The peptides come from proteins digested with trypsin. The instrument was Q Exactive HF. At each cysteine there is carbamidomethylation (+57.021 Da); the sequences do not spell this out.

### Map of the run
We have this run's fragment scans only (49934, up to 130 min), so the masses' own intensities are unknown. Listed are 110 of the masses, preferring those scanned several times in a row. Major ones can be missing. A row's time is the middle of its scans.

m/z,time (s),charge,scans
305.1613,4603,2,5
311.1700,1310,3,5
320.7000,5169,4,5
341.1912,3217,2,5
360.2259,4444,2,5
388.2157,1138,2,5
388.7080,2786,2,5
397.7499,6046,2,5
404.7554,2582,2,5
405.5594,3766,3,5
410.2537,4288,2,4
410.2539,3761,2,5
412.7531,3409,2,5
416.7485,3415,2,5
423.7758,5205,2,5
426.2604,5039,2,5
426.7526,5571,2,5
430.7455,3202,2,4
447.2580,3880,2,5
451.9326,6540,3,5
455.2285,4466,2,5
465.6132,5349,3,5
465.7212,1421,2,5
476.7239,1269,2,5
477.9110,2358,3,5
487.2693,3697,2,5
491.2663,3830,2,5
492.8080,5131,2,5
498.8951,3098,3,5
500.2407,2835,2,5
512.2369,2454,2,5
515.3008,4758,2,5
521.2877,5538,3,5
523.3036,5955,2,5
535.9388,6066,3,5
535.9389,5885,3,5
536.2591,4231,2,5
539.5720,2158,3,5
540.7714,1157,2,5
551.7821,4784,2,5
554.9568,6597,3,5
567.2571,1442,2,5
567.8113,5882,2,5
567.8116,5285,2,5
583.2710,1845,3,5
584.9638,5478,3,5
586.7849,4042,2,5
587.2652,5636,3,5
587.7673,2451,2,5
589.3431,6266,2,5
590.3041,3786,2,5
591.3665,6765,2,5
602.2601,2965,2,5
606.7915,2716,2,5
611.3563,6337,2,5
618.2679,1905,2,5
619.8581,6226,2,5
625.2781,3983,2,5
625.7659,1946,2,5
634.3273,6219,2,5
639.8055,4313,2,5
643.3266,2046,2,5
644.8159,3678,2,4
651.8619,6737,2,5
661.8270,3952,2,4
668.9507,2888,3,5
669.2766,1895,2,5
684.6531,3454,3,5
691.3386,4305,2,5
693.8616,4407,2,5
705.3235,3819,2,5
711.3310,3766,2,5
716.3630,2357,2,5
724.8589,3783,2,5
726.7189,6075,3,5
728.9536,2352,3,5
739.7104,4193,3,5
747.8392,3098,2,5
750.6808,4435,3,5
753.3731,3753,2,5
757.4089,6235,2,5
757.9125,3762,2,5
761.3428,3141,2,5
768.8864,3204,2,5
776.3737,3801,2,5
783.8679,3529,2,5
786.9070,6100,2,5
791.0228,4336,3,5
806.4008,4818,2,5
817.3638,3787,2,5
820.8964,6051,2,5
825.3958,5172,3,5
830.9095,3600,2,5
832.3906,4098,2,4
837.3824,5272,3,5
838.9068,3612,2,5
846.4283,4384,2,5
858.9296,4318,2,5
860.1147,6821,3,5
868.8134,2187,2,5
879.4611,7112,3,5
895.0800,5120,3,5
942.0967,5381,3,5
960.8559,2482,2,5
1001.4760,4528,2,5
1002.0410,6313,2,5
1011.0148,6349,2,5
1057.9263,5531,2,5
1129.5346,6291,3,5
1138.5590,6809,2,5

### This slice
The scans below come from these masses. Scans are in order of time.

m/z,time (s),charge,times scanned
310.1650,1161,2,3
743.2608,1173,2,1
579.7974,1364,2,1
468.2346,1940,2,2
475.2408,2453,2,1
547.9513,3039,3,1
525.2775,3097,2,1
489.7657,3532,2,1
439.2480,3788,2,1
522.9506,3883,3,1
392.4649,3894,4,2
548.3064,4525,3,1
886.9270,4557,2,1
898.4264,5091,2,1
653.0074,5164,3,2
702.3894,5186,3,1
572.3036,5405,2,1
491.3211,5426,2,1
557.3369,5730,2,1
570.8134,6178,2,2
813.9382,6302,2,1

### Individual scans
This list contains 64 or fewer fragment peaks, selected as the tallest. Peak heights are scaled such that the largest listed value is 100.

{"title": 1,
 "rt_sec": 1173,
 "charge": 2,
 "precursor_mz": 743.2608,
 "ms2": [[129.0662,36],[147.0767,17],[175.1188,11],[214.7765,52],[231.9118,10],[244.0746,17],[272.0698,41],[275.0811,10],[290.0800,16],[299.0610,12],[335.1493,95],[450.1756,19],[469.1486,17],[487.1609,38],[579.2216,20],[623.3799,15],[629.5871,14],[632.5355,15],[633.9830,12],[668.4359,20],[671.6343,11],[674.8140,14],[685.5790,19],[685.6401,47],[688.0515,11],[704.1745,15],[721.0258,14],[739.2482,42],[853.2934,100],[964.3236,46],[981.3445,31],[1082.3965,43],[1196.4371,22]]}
Identified fragments:
y1 +R: 175.1188
y2 +C: 335.1493
y3 +D: 450.1756
y4 +E: 579.2216
y5 +C: 739.2482
y6 +N: 853.2934
y7 +Q: 981.3445
y8 +T: 1082.3965
y9 +N: 1196.4371
b2 +EC: 290.0800
y7-NH3: 964.3236
b2-H2O: 272.0698
b4-H2O: 487.1609
int(CN): 275.0811
Top candidate: ECNTQNCEDCR
ID confidence: 99%

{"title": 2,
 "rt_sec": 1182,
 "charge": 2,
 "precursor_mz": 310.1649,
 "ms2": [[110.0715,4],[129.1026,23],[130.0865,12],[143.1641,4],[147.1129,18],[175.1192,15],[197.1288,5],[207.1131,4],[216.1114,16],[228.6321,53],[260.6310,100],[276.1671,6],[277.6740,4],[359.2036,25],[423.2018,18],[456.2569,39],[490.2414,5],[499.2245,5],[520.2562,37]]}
Identified fragments: -
Top candidate: unidentified

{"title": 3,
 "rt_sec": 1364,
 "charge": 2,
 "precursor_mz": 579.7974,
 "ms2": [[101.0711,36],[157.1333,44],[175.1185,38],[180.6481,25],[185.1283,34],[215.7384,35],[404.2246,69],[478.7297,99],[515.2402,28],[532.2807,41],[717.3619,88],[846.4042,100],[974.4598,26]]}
Identified fragments:
y1 +R: 175.1185
y3 +QT: 404.2246
y4 +Q: 532.2807
y6 +NA: 717.3619
y7 +E: 846.4042
y8 +Q: 974.4598
b2 +LA: 185.1283
y8-H2O 2+: 478.7297
a2: 157.1333
imm(Q): 101.0711
Top candidate: LAQENAQQTR
ID confidence: 99%

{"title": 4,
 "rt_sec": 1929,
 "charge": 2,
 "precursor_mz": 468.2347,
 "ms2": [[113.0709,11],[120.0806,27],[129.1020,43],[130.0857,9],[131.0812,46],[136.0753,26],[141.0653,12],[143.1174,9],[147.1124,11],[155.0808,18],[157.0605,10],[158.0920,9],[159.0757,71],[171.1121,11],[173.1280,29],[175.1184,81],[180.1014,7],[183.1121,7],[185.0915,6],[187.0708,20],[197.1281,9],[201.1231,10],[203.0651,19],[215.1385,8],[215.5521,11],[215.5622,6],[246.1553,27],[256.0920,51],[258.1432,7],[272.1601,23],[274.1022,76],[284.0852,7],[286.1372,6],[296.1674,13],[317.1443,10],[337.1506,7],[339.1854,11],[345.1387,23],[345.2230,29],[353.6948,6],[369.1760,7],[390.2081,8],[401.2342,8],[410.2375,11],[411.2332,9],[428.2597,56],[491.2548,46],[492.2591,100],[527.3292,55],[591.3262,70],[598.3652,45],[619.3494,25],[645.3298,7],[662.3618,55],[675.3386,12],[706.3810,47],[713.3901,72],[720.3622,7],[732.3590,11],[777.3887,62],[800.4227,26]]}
Identified fragments:
y1 +R: 175.1184
y2 +A: 246.1553
y3 +V: 345.2230
y4 +M[Oxidation]: 492.2591
y5 +V: 591.3262
y5 2+: 296.1674
y6 +A: 662.3618
y7 +D: 777.3887
b2 +AS: 159.0757
b3 +D: 274.1022
b4 +A: 345.1387
y1-NH3: 158.0920
y4-CH4SO: 428.2597
y5-CH4SO: 527.3292
y6-CH4SO: 598.3652
y6-NH3: 645.3298
y7-CH4SO: 713.3901
y8-CH4SO: 800.4227
b2-H2O: 141.0653
b3-H2O: 256.0920
a2: 131.0812
a4: 317.1443
int(AV-CO): 143.1174
int(AV): 171.1121
int(DA): 187.0708
int(SD): 203.0651
int(DAV): 286.1372
Top candidate: ASDAVM[Oxidation]VAR
ID confidence: 99%

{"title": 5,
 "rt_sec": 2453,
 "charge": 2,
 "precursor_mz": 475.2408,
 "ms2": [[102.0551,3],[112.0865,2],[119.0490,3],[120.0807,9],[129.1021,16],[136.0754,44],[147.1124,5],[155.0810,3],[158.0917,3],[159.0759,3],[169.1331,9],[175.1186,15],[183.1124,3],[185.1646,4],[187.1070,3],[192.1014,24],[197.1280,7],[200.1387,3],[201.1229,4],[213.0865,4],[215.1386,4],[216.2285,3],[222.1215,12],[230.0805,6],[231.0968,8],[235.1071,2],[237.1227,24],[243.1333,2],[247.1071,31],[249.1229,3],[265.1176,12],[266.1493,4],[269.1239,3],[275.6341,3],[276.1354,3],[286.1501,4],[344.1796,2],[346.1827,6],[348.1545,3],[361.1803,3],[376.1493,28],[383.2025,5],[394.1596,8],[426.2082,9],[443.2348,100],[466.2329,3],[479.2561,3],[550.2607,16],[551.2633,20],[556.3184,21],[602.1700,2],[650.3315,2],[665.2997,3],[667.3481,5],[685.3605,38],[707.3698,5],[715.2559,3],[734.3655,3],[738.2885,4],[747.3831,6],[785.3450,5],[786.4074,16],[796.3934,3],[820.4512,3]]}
Identified fragments:
y1 +R: 175.1186
y4 +GGG: 346.1827
y5 +P: 443.2348
y5 2+: 222.1215
y6 +I: 556.3184
y7 +E: 685.3605
y8 +T: 786.4074
b2 +YT: 265.1176
b3 +E: 394.1596
y1-NH3: 158.0917
y5-NH3: 426.2082
y7-H2O: 667.3481
b2-H2O: 247.1071
b3-H2O: 376.1493
a2: 237.1227
parent-H2O 2+: 466.2329
int(PG): 155.0810
int(TE-H2O): 213.0865
int(EI-CO): 215.1386
int(TE): 231.0968
int(EI): 243.1333
int(PGGG): 269.1239
int(TEI): 344.1796
imm(E): 102.0551
imm(R-NH3): 112.0865
imm(Y): 136.0754
Top candidate: YTEIPGGGR
ID confidence: 99%

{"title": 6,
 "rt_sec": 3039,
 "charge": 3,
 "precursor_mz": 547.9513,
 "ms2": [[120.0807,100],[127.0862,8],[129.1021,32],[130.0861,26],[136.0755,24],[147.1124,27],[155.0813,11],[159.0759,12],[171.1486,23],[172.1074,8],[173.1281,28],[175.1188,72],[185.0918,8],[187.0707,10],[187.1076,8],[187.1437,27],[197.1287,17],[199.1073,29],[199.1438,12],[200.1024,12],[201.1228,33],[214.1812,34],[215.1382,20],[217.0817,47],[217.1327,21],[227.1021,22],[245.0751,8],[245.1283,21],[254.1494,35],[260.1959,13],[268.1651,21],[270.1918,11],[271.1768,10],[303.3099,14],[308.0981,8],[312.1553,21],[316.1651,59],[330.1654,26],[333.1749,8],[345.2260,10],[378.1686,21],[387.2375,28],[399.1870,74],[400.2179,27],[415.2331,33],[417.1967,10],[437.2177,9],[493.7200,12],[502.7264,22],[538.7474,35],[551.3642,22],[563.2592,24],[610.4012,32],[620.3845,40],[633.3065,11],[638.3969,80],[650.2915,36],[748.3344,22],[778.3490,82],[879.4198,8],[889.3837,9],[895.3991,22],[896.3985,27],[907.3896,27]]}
Identified fragments:
y1 +R: 175.1188
y4 +CVE: 563.2592
y5 +S: 650.2915
y7 +GA: 778.3490
y8 +E: 907.3896
y9 2+ +P: 502.7264
b2 +IR: 270.1918
b5 +PIA: 551.3642
b6 +S: 638.3969
y8-H2O: 889.3837
y9-H2O 2+: 493.7200
b2-NH3 2+: 127.0862
b6-H2O: 620.3845
a6: 610.4012
Top candidate: IRPIASPEGASCVER
ID confidence: 99%

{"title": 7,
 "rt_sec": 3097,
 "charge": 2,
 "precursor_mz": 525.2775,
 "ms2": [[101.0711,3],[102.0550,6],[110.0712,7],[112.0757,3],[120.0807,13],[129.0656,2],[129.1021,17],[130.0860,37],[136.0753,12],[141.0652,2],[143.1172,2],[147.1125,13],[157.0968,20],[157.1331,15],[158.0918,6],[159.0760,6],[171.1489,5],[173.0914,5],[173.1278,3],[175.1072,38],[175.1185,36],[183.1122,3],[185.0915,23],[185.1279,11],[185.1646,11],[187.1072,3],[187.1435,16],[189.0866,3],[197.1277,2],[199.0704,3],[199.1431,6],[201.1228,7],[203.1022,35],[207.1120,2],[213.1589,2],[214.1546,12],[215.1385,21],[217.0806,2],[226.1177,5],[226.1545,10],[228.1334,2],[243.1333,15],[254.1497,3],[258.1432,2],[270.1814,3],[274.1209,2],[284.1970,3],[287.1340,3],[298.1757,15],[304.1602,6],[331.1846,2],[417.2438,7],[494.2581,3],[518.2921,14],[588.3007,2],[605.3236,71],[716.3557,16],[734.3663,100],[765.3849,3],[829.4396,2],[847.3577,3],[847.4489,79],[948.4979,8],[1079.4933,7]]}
Identified fragments:
y1 +R: 175.1185
y2 +E: 304.1602
y3 +L: 417.2438
y4 +T: 518.2921
y5 +S: 605.3236
y6 +E: 734.3663
y7 +I: 847.4489
y8 +T: 948.4979
b2 +TT: 203.1022
y1-NH3: 158.0918
y2-NH3: 287.1340
y5-NH3: 588.3007
y6-H2O: 716.3557
y7-H2O: 829.4396
b2-H2O: 185.0915
b3-H2O: 298.1757
a2: 175.1072
int(TI-CO): 187.1435
int(ST): 189.0866
int(TI-H2O): 197.1277
int(ES-H2O): 199.0704
int(TI): 215.1385
int(ES): 217.0806
int(IE): 243.1333
imm(E): 102.0550
Top candidate: TTIESTLER
ID confidence: 99%

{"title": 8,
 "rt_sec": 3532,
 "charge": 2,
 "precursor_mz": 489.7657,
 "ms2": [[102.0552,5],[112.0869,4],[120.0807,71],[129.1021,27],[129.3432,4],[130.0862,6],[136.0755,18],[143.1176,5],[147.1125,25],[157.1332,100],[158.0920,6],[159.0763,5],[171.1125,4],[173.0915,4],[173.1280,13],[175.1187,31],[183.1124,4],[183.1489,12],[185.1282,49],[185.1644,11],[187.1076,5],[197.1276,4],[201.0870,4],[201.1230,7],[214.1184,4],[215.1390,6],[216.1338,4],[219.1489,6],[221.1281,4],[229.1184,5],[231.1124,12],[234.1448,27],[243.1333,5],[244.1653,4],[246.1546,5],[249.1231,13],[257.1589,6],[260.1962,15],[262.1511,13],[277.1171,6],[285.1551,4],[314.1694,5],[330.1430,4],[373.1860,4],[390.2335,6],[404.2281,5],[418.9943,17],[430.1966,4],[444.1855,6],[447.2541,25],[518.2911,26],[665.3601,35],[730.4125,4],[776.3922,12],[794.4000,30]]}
Identified fragments:
y1 +K: 147.1125
y2 +S: 234.1448
y4 +GV: 390.2335
y5 +G: 447.2541
y6 +A: 518.2911
y7 +F: 665.3601
y8 +E: 794.4000
b2 +AL: 185.1282
b3 +E: 314.1694
y1-H2O: 129.1021
y1-NH3: 130.0862
y2-H2O: 216.1338
y8-H2O: 776.3922
a2: 157.1332
int(VS): 187.1076
int(GGV): 214.1184
int(LE-CO): 215.1390
int(LE): 243.1333
int(EF-CO): 249.1231
int(EF): 277.1171
int(AGGV): 285.1551
imm(E): 102.0552
imm(F): 120.0807
Top candidate: ALEFAGGVSK
ID confidence: 99%

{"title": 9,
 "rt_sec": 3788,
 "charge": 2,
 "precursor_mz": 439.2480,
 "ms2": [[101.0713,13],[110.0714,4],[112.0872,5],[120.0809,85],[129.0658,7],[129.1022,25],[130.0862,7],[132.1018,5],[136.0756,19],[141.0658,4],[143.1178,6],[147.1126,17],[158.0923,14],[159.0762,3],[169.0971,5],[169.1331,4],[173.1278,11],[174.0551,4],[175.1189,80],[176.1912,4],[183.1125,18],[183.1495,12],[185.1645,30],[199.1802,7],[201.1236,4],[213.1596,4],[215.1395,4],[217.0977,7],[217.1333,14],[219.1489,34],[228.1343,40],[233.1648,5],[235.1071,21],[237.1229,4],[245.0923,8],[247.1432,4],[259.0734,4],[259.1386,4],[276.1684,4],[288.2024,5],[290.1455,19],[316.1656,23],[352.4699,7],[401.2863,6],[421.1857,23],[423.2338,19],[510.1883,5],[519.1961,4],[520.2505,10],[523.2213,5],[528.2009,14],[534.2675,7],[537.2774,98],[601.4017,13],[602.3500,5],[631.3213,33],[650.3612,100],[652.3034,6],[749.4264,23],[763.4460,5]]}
Identified fragments:
y1 +R: 175.1189
y2 +T: 276.1684
y3 +F: 423.2338
y4 +N: 537.2774
y5 +I: 650.3612
y6 +V: 749.4264
b2 +GA: 129.0658
b3 +V: 228.1343
y1-NH3: 158.0923
y2-NH3: 259.1386
y4-NH3: 520.2505
a2: 101.0713
int(VI-CO): 185.1645
int(VI): 213.1596
imm(R-NH3): 112.0872
imm(F): 120.0809
Top candidate: GAVINFTR
ID confidence: 95%

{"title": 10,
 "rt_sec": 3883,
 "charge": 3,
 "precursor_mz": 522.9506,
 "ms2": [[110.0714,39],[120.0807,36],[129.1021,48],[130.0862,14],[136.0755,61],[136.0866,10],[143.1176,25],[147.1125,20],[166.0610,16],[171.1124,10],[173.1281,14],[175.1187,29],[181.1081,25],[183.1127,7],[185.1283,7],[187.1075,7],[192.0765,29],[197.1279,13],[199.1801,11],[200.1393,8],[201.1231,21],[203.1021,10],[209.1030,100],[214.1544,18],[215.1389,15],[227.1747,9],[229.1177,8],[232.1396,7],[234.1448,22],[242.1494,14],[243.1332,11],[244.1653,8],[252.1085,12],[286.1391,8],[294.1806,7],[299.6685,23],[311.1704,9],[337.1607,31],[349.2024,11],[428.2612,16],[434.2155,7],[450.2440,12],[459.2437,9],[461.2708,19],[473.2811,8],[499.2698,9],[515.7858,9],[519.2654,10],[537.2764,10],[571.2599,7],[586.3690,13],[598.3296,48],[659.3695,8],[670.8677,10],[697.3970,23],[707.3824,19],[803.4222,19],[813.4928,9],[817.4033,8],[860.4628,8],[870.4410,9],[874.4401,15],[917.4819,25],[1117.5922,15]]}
Identified fragments:
y1 +K: 147.1125
y2 +S: 234.1448
y4 +NL: 461.2708
y5 +H: 598.3296
y5 2+: 299.6685
y6 +V: 697.3970
y6 2+: 349.2024
y7 +Y: 860.4628
y8 +G: 917.4819
y8 2+: 459.2437
y9 2+ +L: 515.7858
y10 +S: 1117.5922
y13 3+ +HQL: 499.2698
b2 +AH: 209.1030
b3 +Q: 337.1607
b4 +L: 450.2440
b5 +S: 537.2764
b7 +LG: 707.3824
b8 +Y: 870.4410
y1-H2O: 129.1021
y1-NH3: 130.0862
y12-H2O 2+: 670.8677
b5-H2O: 519.2654
a2: 181.1081
int(LG-CO): 143.1176
int(LG): 171.1124
int(LS-CO): 173.1281
int(LS-H2O): 183.1127
int(LS): 201.1231
int(QL-CO): 214.1544
int(QL): 242.1494
int(HN): 252.1085
imm(H): 110.0714
imm(Y): 136.0755
Top candidate: AHQLSLGYVHNLSK
ID confidence: 65%
Other candidates: AHQISLGYVHNLSK [30%]

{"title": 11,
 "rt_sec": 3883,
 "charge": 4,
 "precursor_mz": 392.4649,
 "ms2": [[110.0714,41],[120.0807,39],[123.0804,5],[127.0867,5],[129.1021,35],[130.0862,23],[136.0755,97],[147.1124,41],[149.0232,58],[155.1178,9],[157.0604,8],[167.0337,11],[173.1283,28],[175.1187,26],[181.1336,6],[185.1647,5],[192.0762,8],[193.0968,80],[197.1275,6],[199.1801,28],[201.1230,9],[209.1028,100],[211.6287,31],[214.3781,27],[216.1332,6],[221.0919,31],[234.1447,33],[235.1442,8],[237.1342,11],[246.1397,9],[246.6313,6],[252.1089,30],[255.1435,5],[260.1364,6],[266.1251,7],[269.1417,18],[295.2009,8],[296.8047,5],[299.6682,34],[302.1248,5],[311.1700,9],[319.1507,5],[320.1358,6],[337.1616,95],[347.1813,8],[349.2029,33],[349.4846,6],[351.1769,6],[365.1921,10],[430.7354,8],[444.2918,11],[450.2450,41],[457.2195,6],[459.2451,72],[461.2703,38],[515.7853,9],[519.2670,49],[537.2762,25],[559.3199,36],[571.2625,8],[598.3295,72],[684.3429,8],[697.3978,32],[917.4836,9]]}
Identified fragments:
y1 +K: 147.1124
y2 +S: 234.1447
y4 +NL: 461.2703
y5 +H: 598.3295
y5 2+: 299.6682
y6 +V: 697.3978
y6 2+: 349.2029
y7 2+ +Y: 430.7354
y8 +G: 917.4836
y8 2+: 459.2451
y9 2+ +L: 515.7853
b2 +AH: 209.1028
b3 +Q: 337.1616
b4 +L: 450.2450
b5 +S: 537.2762
b5 2+: 269.1417
y1-H2O: 129.1021
y1-NH3: 130.0862
y2-H2O: 216.1332
b3-H2O: 319.1507
b3-NH3: 320.1358
b5-H2O: 519.2670
b5-H2O 2+: 260.1364
int(LS-CO): 173.1283
int(GY-CO): 193.0968
int(LS): 201.1230
int(GY): 221.0919
int(VH): 237.1342
int(HN): 252.1089
int(HQ): 266.1251
int(VHN): 351.1769
int(HNL): 365.1921
int(GYVH): 457.2195
imm(H): 110.0714
imm(Y): 136.0755
Top candidate: AHQLSLGYVHNLSK
ID confidence: 65%
Other candidates: AHQISLGYVHNLSK [30%]

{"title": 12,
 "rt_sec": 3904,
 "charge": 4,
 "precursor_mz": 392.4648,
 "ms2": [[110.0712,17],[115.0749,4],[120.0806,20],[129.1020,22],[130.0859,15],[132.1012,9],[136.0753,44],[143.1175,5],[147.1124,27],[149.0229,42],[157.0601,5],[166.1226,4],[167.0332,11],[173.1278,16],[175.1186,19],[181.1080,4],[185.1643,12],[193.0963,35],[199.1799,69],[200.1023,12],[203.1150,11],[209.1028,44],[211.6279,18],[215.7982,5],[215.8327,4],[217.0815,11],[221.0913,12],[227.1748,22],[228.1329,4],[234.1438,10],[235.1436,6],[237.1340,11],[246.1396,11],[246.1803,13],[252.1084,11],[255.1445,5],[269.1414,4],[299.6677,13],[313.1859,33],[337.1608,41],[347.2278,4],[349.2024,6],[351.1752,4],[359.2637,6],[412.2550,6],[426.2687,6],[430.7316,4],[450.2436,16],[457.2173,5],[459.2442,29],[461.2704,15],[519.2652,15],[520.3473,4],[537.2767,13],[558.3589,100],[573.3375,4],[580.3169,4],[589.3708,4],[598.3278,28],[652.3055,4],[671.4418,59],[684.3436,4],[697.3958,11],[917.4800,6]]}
Identified fragments:
y1 +K: 147.1124
y2 +S: 234.1438
y3 +L: 347.2278
y4 +N: 461.2704
y5 +H: 598.3278
y5 2+: 299.6677
y6 +V: 697.3958
y6 2+: 349.2024
y7 2+ +Y: 430.7316
y8 +G: 917.4800
y8 2+: 459.2442
b2 +AH: 209.1028
b3 +Q: 337.1608
b4 +L: 450.2436
b5 +S: 537.2767
b5 2+: 269.1414
y1-H2O: 129.1020
y1-NH3: 130.0859
y5-H2O: 580.3169
b5-H2O: 519.2652
a2: 181.1080
int(VHN): 351.1752
int(GYVH): 457.2173
imm(H): 110.0712
imm(Y): 136.0753
Top candidate: AHQLSLGYVHNLSK
ID confidence: 65%
Other candidates: AHQISLGYVHNLSK [30%]

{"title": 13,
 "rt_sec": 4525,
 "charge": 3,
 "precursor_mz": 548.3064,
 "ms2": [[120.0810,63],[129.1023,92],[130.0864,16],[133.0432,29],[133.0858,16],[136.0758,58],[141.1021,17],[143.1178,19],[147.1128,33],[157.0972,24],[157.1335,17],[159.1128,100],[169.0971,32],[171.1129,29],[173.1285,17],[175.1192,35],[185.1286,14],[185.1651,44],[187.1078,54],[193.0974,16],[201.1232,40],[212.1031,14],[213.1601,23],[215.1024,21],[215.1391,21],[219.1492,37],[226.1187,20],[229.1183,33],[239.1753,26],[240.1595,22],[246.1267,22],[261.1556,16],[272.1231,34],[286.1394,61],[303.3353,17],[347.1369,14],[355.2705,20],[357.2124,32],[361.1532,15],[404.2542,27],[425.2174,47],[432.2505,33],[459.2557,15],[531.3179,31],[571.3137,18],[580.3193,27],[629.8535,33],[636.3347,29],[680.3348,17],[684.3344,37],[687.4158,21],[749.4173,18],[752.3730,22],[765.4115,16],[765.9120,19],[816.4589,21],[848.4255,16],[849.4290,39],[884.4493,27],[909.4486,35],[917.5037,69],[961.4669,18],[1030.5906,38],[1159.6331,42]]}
Identified fragments:
y1 +K: 147.1128
y6: 687.4158
y7 +E: 816.4589
y8 +T: 917.5037
y8 2+: 459.2557
y9 +I: 1030.5906
y10 +E: 1159.6331
y10 2+: 580.3193
y11 2+ +V: 629.8535
y14 2+ +GDV: 765.4115
b2 +LG: 171.1129
b3 +D: 286.1394
y1-H2O: 129.1023
y1-NH3: 130.0864
y10-H2O 2+: 571.3137
a2: 143.1178
int(GDV): 272.1231
y14 2+ 13C: 765.9120
Top candidate: LGDVVEITESRPLSK
ID confidence: 99%

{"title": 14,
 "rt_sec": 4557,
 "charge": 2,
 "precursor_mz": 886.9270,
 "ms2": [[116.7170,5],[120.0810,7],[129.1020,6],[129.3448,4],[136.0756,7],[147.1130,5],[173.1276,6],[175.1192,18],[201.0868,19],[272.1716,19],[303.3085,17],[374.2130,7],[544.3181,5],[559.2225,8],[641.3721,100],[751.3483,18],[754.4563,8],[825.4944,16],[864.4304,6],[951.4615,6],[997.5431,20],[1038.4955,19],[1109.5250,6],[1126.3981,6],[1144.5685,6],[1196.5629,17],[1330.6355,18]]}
Identified fragments:
y1 +R: 175.1192
y3 +QA: 374.2130
y5 +GL: 544.3181
y6 +P: 641.3721
y7 +L: 754.4563
y8 +A: 825.4944
y10 +GD: 997.5431
y11 +M[Oxidation]: 1144.5685
y13 +GE: 1330.6355
b2 +AE: 201.0868
Top candidate: AEIEGEM[Oxidation]GDALPGLQAR
ID confidence: 99%

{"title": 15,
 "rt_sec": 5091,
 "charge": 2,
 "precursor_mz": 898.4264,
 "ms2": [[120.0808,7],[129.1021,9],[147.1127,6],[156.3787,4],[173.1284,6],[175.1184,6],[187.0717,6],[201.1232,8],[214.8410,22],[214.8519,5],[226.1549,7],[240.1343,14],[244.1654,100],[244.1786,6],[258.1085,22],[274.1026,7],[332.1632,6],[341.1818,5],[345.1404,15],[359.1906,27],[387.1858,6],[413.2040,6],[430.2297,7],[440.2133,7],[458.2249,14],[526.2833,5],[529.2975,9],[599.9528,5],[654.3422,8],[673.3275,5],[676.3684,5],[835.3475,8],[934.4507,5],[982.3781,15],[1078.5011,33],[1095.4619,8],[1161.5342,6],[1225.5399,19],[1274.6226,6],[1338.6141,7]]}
Identified fragments:
y1 +K: 147.1127
y2 +P: 244.1654
y3 +D: 359.1906
y5 +GI: 529.2975
y6 +F: 676.3684
y8 +EE: 934.4507
y10 +GS: 1078.5011
y11 +M[Oxidation]: 1225.5399
y12 +L: 1338.6141
b2 +LS: 201.1232
b4 +GE: 387.1858
b5 +A: 458.2249
y1-H2O: 129.1021
y2-H2O: 226.1549
y3-H2O: 341.1818
y11-CH4SO: 1161.5342
y12-CH4SO: 1274.6226
b3-H2O: 240.1343
b5-H2O: 440.2133
b7-CH4SO: 654.3422
a2: 173.1284
a5: 430.2297
int(GE): 187.0717
int(GEA): 258.1085
int(SGE): 274.1026
int(ALM[Oxidation]): 332.1632
int(SGEA): 345.1404
imm(F): 120.0808
Top candidate: LSGEALM[Oxidation]GSEEFGIDPK
ID confidence: 99%

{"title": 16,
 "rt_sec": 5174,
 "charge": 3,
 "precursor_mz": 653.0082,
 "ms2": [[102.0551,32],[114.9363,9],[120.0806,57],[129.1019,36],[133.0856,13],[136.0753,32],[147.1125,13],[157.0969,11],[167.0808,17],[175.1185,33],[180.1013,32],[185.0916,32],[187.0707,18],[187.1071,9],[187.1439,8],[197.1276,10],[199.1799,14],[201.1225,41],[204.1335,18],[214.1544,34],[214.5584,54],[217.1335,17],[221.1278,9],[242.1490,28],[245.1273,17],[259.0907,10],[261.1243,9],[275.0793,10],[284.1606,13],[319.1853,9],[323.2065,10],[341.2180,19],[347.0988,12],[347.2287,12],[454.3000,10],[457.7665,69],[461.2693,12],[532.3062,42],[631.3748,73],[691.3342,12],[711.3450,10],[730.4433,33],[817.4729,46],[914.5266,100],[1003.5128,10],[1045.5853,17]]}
Identified fragments:
y1 +K: 147.1125
y3 +TV: 347.2287
y4 +N: 461.2693
y5 +A: 532.3062
y6 +V: 631.3748
y7 +V: 730.4433
y8 +S: 817.4729
y9 +P: 914.5266
y9 2+: 457.7665
b2 +QI: 242.1490
b3 +V: 341.2180
b4 +L: 454.3000
y1-H2O: 129.1019
b3-H2O: 323.2065
b6-NH3: 711.3450
a2: 214.1544
int(PS-CO): 157.0969
int(PS-H2O): 167.0808
int(PS): 185.0916
int(GE): 187.0707
int(SV): 187.1071
int(TV): 201.1225
int(EE): 259.0907
int(NC): 275.0793
int(PSV): 284.1606
int(CGE): 347.0988
imm(E): 102.0551
Top candidate: QIVLNCGEEPSVVANTVK
ID confidence: 99%

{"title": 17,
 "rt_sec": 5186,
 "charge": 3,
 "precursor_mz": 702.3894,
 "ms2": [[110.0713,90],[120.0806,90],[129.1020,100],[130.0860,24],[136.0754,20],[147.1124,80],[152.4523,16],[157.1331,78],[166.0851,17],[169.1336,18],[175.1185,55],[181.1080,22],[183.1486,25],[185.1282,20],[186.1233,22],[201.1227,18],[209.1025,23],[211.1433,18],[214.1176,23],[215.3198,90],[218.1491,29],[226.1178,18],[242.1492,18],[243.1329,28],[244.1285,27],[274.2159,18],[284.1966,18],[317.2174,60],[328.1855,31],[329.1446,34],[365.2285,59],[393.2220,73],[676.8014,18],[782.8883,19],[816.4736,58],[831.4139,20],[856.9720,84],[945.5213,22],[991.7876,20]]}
Identified fragments: -
Top candidate: no reliable match

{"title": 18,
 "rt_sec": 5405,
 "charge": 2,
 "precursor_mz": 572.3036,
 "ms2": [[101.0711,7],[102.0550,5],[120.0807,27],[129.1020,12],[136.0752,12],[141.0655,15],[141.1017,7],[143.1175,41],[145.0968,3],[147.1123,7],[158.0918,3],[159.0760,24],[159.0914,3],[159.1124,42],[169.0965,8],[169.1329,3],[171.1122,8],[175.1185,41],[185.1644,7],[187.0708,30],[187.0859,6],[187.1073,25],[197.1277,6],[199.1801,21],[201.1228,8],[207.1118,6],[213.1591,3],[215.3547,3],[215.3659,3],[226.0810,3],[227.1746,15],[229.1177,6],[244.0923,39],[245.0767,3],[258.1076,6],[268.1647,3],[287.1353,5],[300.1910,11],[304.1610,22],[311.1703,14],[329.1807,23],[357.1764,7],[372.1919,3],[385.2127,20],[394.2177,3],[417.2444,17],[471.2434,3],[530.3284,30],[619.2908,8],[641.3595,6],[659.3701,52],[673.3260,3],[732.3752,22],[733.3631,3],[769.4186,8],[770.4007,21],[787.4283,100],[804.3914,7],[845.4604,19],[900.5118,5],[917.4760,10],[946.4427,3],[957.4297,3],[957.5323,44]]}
Identified fragments:
y1 +R: 175.1185
y2 +Q[Deamidated]: 304.1610
y3 +L: 417.2444
y4 +L: 530.3284
y5 +E: 659.3701
y6 +Q: 787.4283
y6 2+: 394.2177
y7 +I: 900.5118
y8 +G: 957.5323
b2 +GE: 187.0708
b3 +G: 244.0923
b4 +I: 357.1764
y1-NH3: 158.0918
y2-NH3: 287.1353
y5-H2O: 641.3595
y6-H2O: 769.4186
y6-NH3: 770.4007
y6-H2O 2+: 385.2127
b3-H2O: 226.0810
a2: 159.0760
a4: 329.1807
int(GI-CO): 143.1175
int(GI): 171.1122
int(LL-CO): 199.1801
int(LL): 227.1746
int(QE): 258.1076
imm(Q): 101.0711
imm(E): 102.0550
Top candidate: GEGIQELLQ[Deamidated]R
ID confidence: 99%

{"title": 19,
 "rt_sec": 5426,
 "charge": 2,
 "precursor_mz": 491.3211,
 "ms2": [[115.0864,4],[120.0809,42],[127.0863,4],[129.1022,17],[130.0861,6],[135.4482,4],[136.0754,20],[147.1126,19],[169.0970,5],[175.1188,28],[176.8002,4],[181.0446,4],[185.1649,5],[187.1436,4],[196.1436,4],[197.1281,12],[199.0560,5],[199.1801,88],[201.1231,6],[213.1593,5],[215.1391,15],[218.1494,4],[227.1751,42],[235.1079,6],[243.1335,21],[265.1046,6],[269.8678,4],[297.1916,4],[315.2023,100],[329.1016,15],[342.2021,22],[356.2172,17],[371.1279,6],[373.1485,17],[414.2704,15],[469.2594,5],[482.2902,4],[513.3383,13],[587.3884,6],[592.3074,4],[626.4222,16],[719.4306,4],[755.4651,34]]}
Identified fragments:
y1 +K: 147.1126
y2 +A: 218.1494
y3 +P: 315.2023
y4 +V: 414.2704
y5 +V: 513.3383
y6 +I: 626.4222
y7 +E: 755.4651
b2 +LL: 227.1751
b3 +E: 356.2172
y1-H2O: 129.1022
y1-NH3: 130.0861
y2-NH3: 201.1231
y3-H2O: 297.1916
a2: 199.1801
int(PA): 169.0970
int(IV-CO): 185.1649
int(VP): 197.1281
int(IV): 213.1593
int(LE-CO): 215.1391
int(LE): 243.1335
int(EIV): 342.2021
Top candidate: LLEIVVPAK
ID confidence: 99%

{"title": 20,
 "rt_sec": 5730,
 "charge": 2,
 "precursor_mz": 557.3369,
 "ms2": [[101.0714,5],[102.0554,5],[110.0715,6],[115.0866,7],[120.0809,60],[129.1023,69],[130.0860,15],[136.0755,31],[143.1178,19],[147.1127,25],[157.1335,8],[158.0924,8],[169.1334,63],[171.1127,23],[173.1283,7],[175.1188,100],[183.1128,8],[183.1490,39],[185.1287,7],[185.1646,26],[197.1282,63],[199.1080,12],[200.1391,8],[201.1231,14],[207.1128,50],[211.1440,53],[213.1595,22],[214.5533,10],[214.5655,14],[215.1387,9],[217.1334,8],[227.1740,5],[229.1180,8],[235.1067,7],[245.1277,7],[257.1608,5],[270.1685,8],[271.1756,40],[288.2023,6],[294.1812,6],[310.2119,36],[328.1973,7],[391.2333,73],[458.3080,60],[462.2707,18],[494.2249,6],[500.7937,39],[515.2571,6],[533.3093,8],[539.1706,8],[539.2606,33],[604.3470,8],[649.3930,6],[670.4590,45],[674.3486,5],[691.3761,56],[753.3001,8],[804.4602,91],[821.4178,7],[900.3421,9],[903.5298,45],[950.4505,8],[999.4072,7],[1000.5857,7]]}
Identified fragments:
y1 +K: 147.1127
y2 +F: 294.1812
y3 +P: 391.2333
y4 +A: 462.2707
y5 +A: 533.3093
y6 +A: 604.3470
y7 +S: 691.3761
y8 +L: 804.4602
y9 +V: 903.5298
y10 +P: 1000.5857
y10 2+: 500.7937
b2 +LP: 211.1440
b3 +V: 310.2119
y1-H2O: 129.1023
y1-NH3: 130.0860
y7-NH3: 674.3486
a2: 183.1490
imm(F): 120.0809
Top candidate: LPVLSAAAPFK
ID confidence: 99%

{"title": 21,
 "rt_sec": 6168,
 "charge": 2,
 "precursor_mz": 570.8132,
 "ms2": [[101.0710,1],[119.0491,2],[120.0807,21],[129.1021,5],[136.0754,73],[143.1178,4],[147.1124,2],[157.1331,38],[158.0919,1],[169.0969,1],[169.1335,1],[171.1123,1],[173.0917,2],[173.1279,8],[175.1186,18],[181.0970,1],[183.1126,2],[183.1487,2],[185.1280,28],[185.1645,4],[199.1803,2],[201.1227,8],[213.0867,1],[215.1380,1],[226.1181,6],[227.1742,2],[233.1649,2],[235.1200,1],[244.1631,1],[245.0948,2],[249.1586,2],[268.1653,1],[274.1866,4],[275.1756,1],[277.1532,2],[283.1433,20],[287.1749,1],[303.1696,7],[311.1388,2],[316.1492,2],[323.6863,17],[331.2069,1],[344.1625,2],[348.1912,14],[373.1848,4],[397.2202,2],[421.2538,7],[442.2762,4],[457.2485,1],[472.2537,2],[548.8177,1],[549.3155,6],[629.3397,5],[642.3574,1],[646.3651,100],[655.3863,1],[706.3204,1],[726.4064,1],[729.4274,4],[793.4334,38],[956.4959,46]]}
Identified fragments:
y1 +R: 175.1186
y2 +V: 274.1866
y3 +F: 421.2538
y4 +Q: 549.3155
y5 +P: 646.3651
y5 2+: 323.6863
y6 +F: 793.4334
y6 2+: 397.2202
y7 +Y: 956.4959
b2 +AL: 185.1280
b3 +Y: 348.1912
y1-NH3: 158.0919
y5-NH3: 629.3397
a2: 157.1331
int(PQ): 226.1181
int(LY-CO): 249.1586
int(LY): 277.1532
int(YF-CO): 283.1433
int(YF): 311.1388
int(FPQ): 373.1848
int(PQFV): 472.2537
imm(Q): 101.0710
imm(F): 120.0807
imm(Y): 136.0754
Top candidate: ALYFPQFVR
ID confidence: 99%

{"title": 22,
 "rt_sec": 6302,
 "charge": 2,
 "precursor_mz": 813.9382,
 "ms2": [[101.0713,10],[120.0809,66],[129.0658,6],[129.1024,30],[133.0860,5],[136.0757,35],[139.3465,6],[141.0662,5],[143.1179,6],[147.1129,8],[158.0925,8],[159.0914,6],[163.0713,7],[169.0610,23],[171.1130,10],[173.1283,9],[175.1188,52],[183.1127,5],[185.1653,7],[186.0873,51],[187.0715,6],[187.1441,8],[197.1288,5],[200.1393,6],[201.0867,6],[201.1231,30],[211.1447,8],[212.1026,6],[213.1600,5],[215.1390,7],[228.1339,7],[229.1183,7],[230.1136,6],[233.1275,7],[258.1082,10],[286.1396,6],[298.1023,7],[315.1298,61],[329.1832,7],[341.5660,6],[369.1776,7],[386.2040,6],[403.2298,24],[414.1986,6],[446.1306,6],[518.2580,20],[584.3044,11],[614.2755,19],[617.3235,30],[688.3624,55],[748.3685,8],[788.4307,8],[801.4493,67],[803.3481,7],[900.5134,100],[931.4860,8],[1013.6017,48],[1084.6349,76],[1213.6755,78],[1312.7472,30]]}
Identified fragments:
y1 +R: 175.1188
y3 +VE: 403.2298
y4 +D: 518.2580
y5 +V: 617.3235
y6 +A: 688.3624
y7 +L: 801.4493
y8 +V: 900.5134
y9 +I: 1013.6017
y10 +A: 1084.6349
y11 +E: 1213.6755
y12 +V: 1312.7472
b2 +GQ: 186.0873
b3 +E: 315.1298
b4 +V: 414.1986
b6 +EA: 614.2755
y3-NH3: 386.2040
b2-NH3: 169.0610
b3-NH3: 298.1023
a2: 158.0925
int(AV-CO): 143.1179
int(AV): 171.1130
int(IV-CO): 185.1653
int(EA): 201.0867
int(EV-CO): 201.1231
int(IV): 213.1600
int(EV): 229.1183
int(QE-CO): 230.1136
int(QE): 258.1082
int(AVD): 286.1396
imm(Q): 101.0713
Top candidate: GQEVEAIVLAVDVER
ID confidence: 99%

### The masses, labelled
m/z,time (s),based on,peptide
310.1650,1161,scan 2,unassigned
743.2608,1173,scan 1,ECNTQNCEDCR
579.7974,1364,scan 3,LAQENAQQTR
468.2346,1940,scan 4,ASDAVM[Oxidation]VAR
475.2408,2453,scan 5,YTEIPGGGR
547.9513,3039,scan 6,IRPIASPEGASCVER
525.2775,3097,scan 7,TTIESTLER
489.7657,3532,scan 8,ALEFAGGVSK
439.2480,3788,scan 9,GAVINFTR
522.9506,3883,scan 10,AHQLSLGYVHNLSK (I or L uncertain)
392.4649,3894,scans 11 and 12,AHQLSLGYVHNLSK (I or L uncertain)
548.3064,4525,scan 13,LGDVVEITESRPLSK
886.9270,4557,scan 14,AEIEGEM[Oxidation]GDALPGLQAR
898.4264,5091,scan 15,LSGEALM[Oxidation]GSEEFGIDPK
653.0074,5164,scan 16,QIVLNCGEEPSVVANTVK
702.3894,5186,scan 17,unassigned
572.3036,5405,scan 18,GEGIQELLQ[Deamidated]R
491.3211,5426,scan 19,LLEIVVPAK
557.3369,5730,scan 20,LPVLSAAAPFK
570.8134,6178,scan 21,ALYFPQFVR
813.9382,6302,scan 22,GQEVEAIVLAVDVER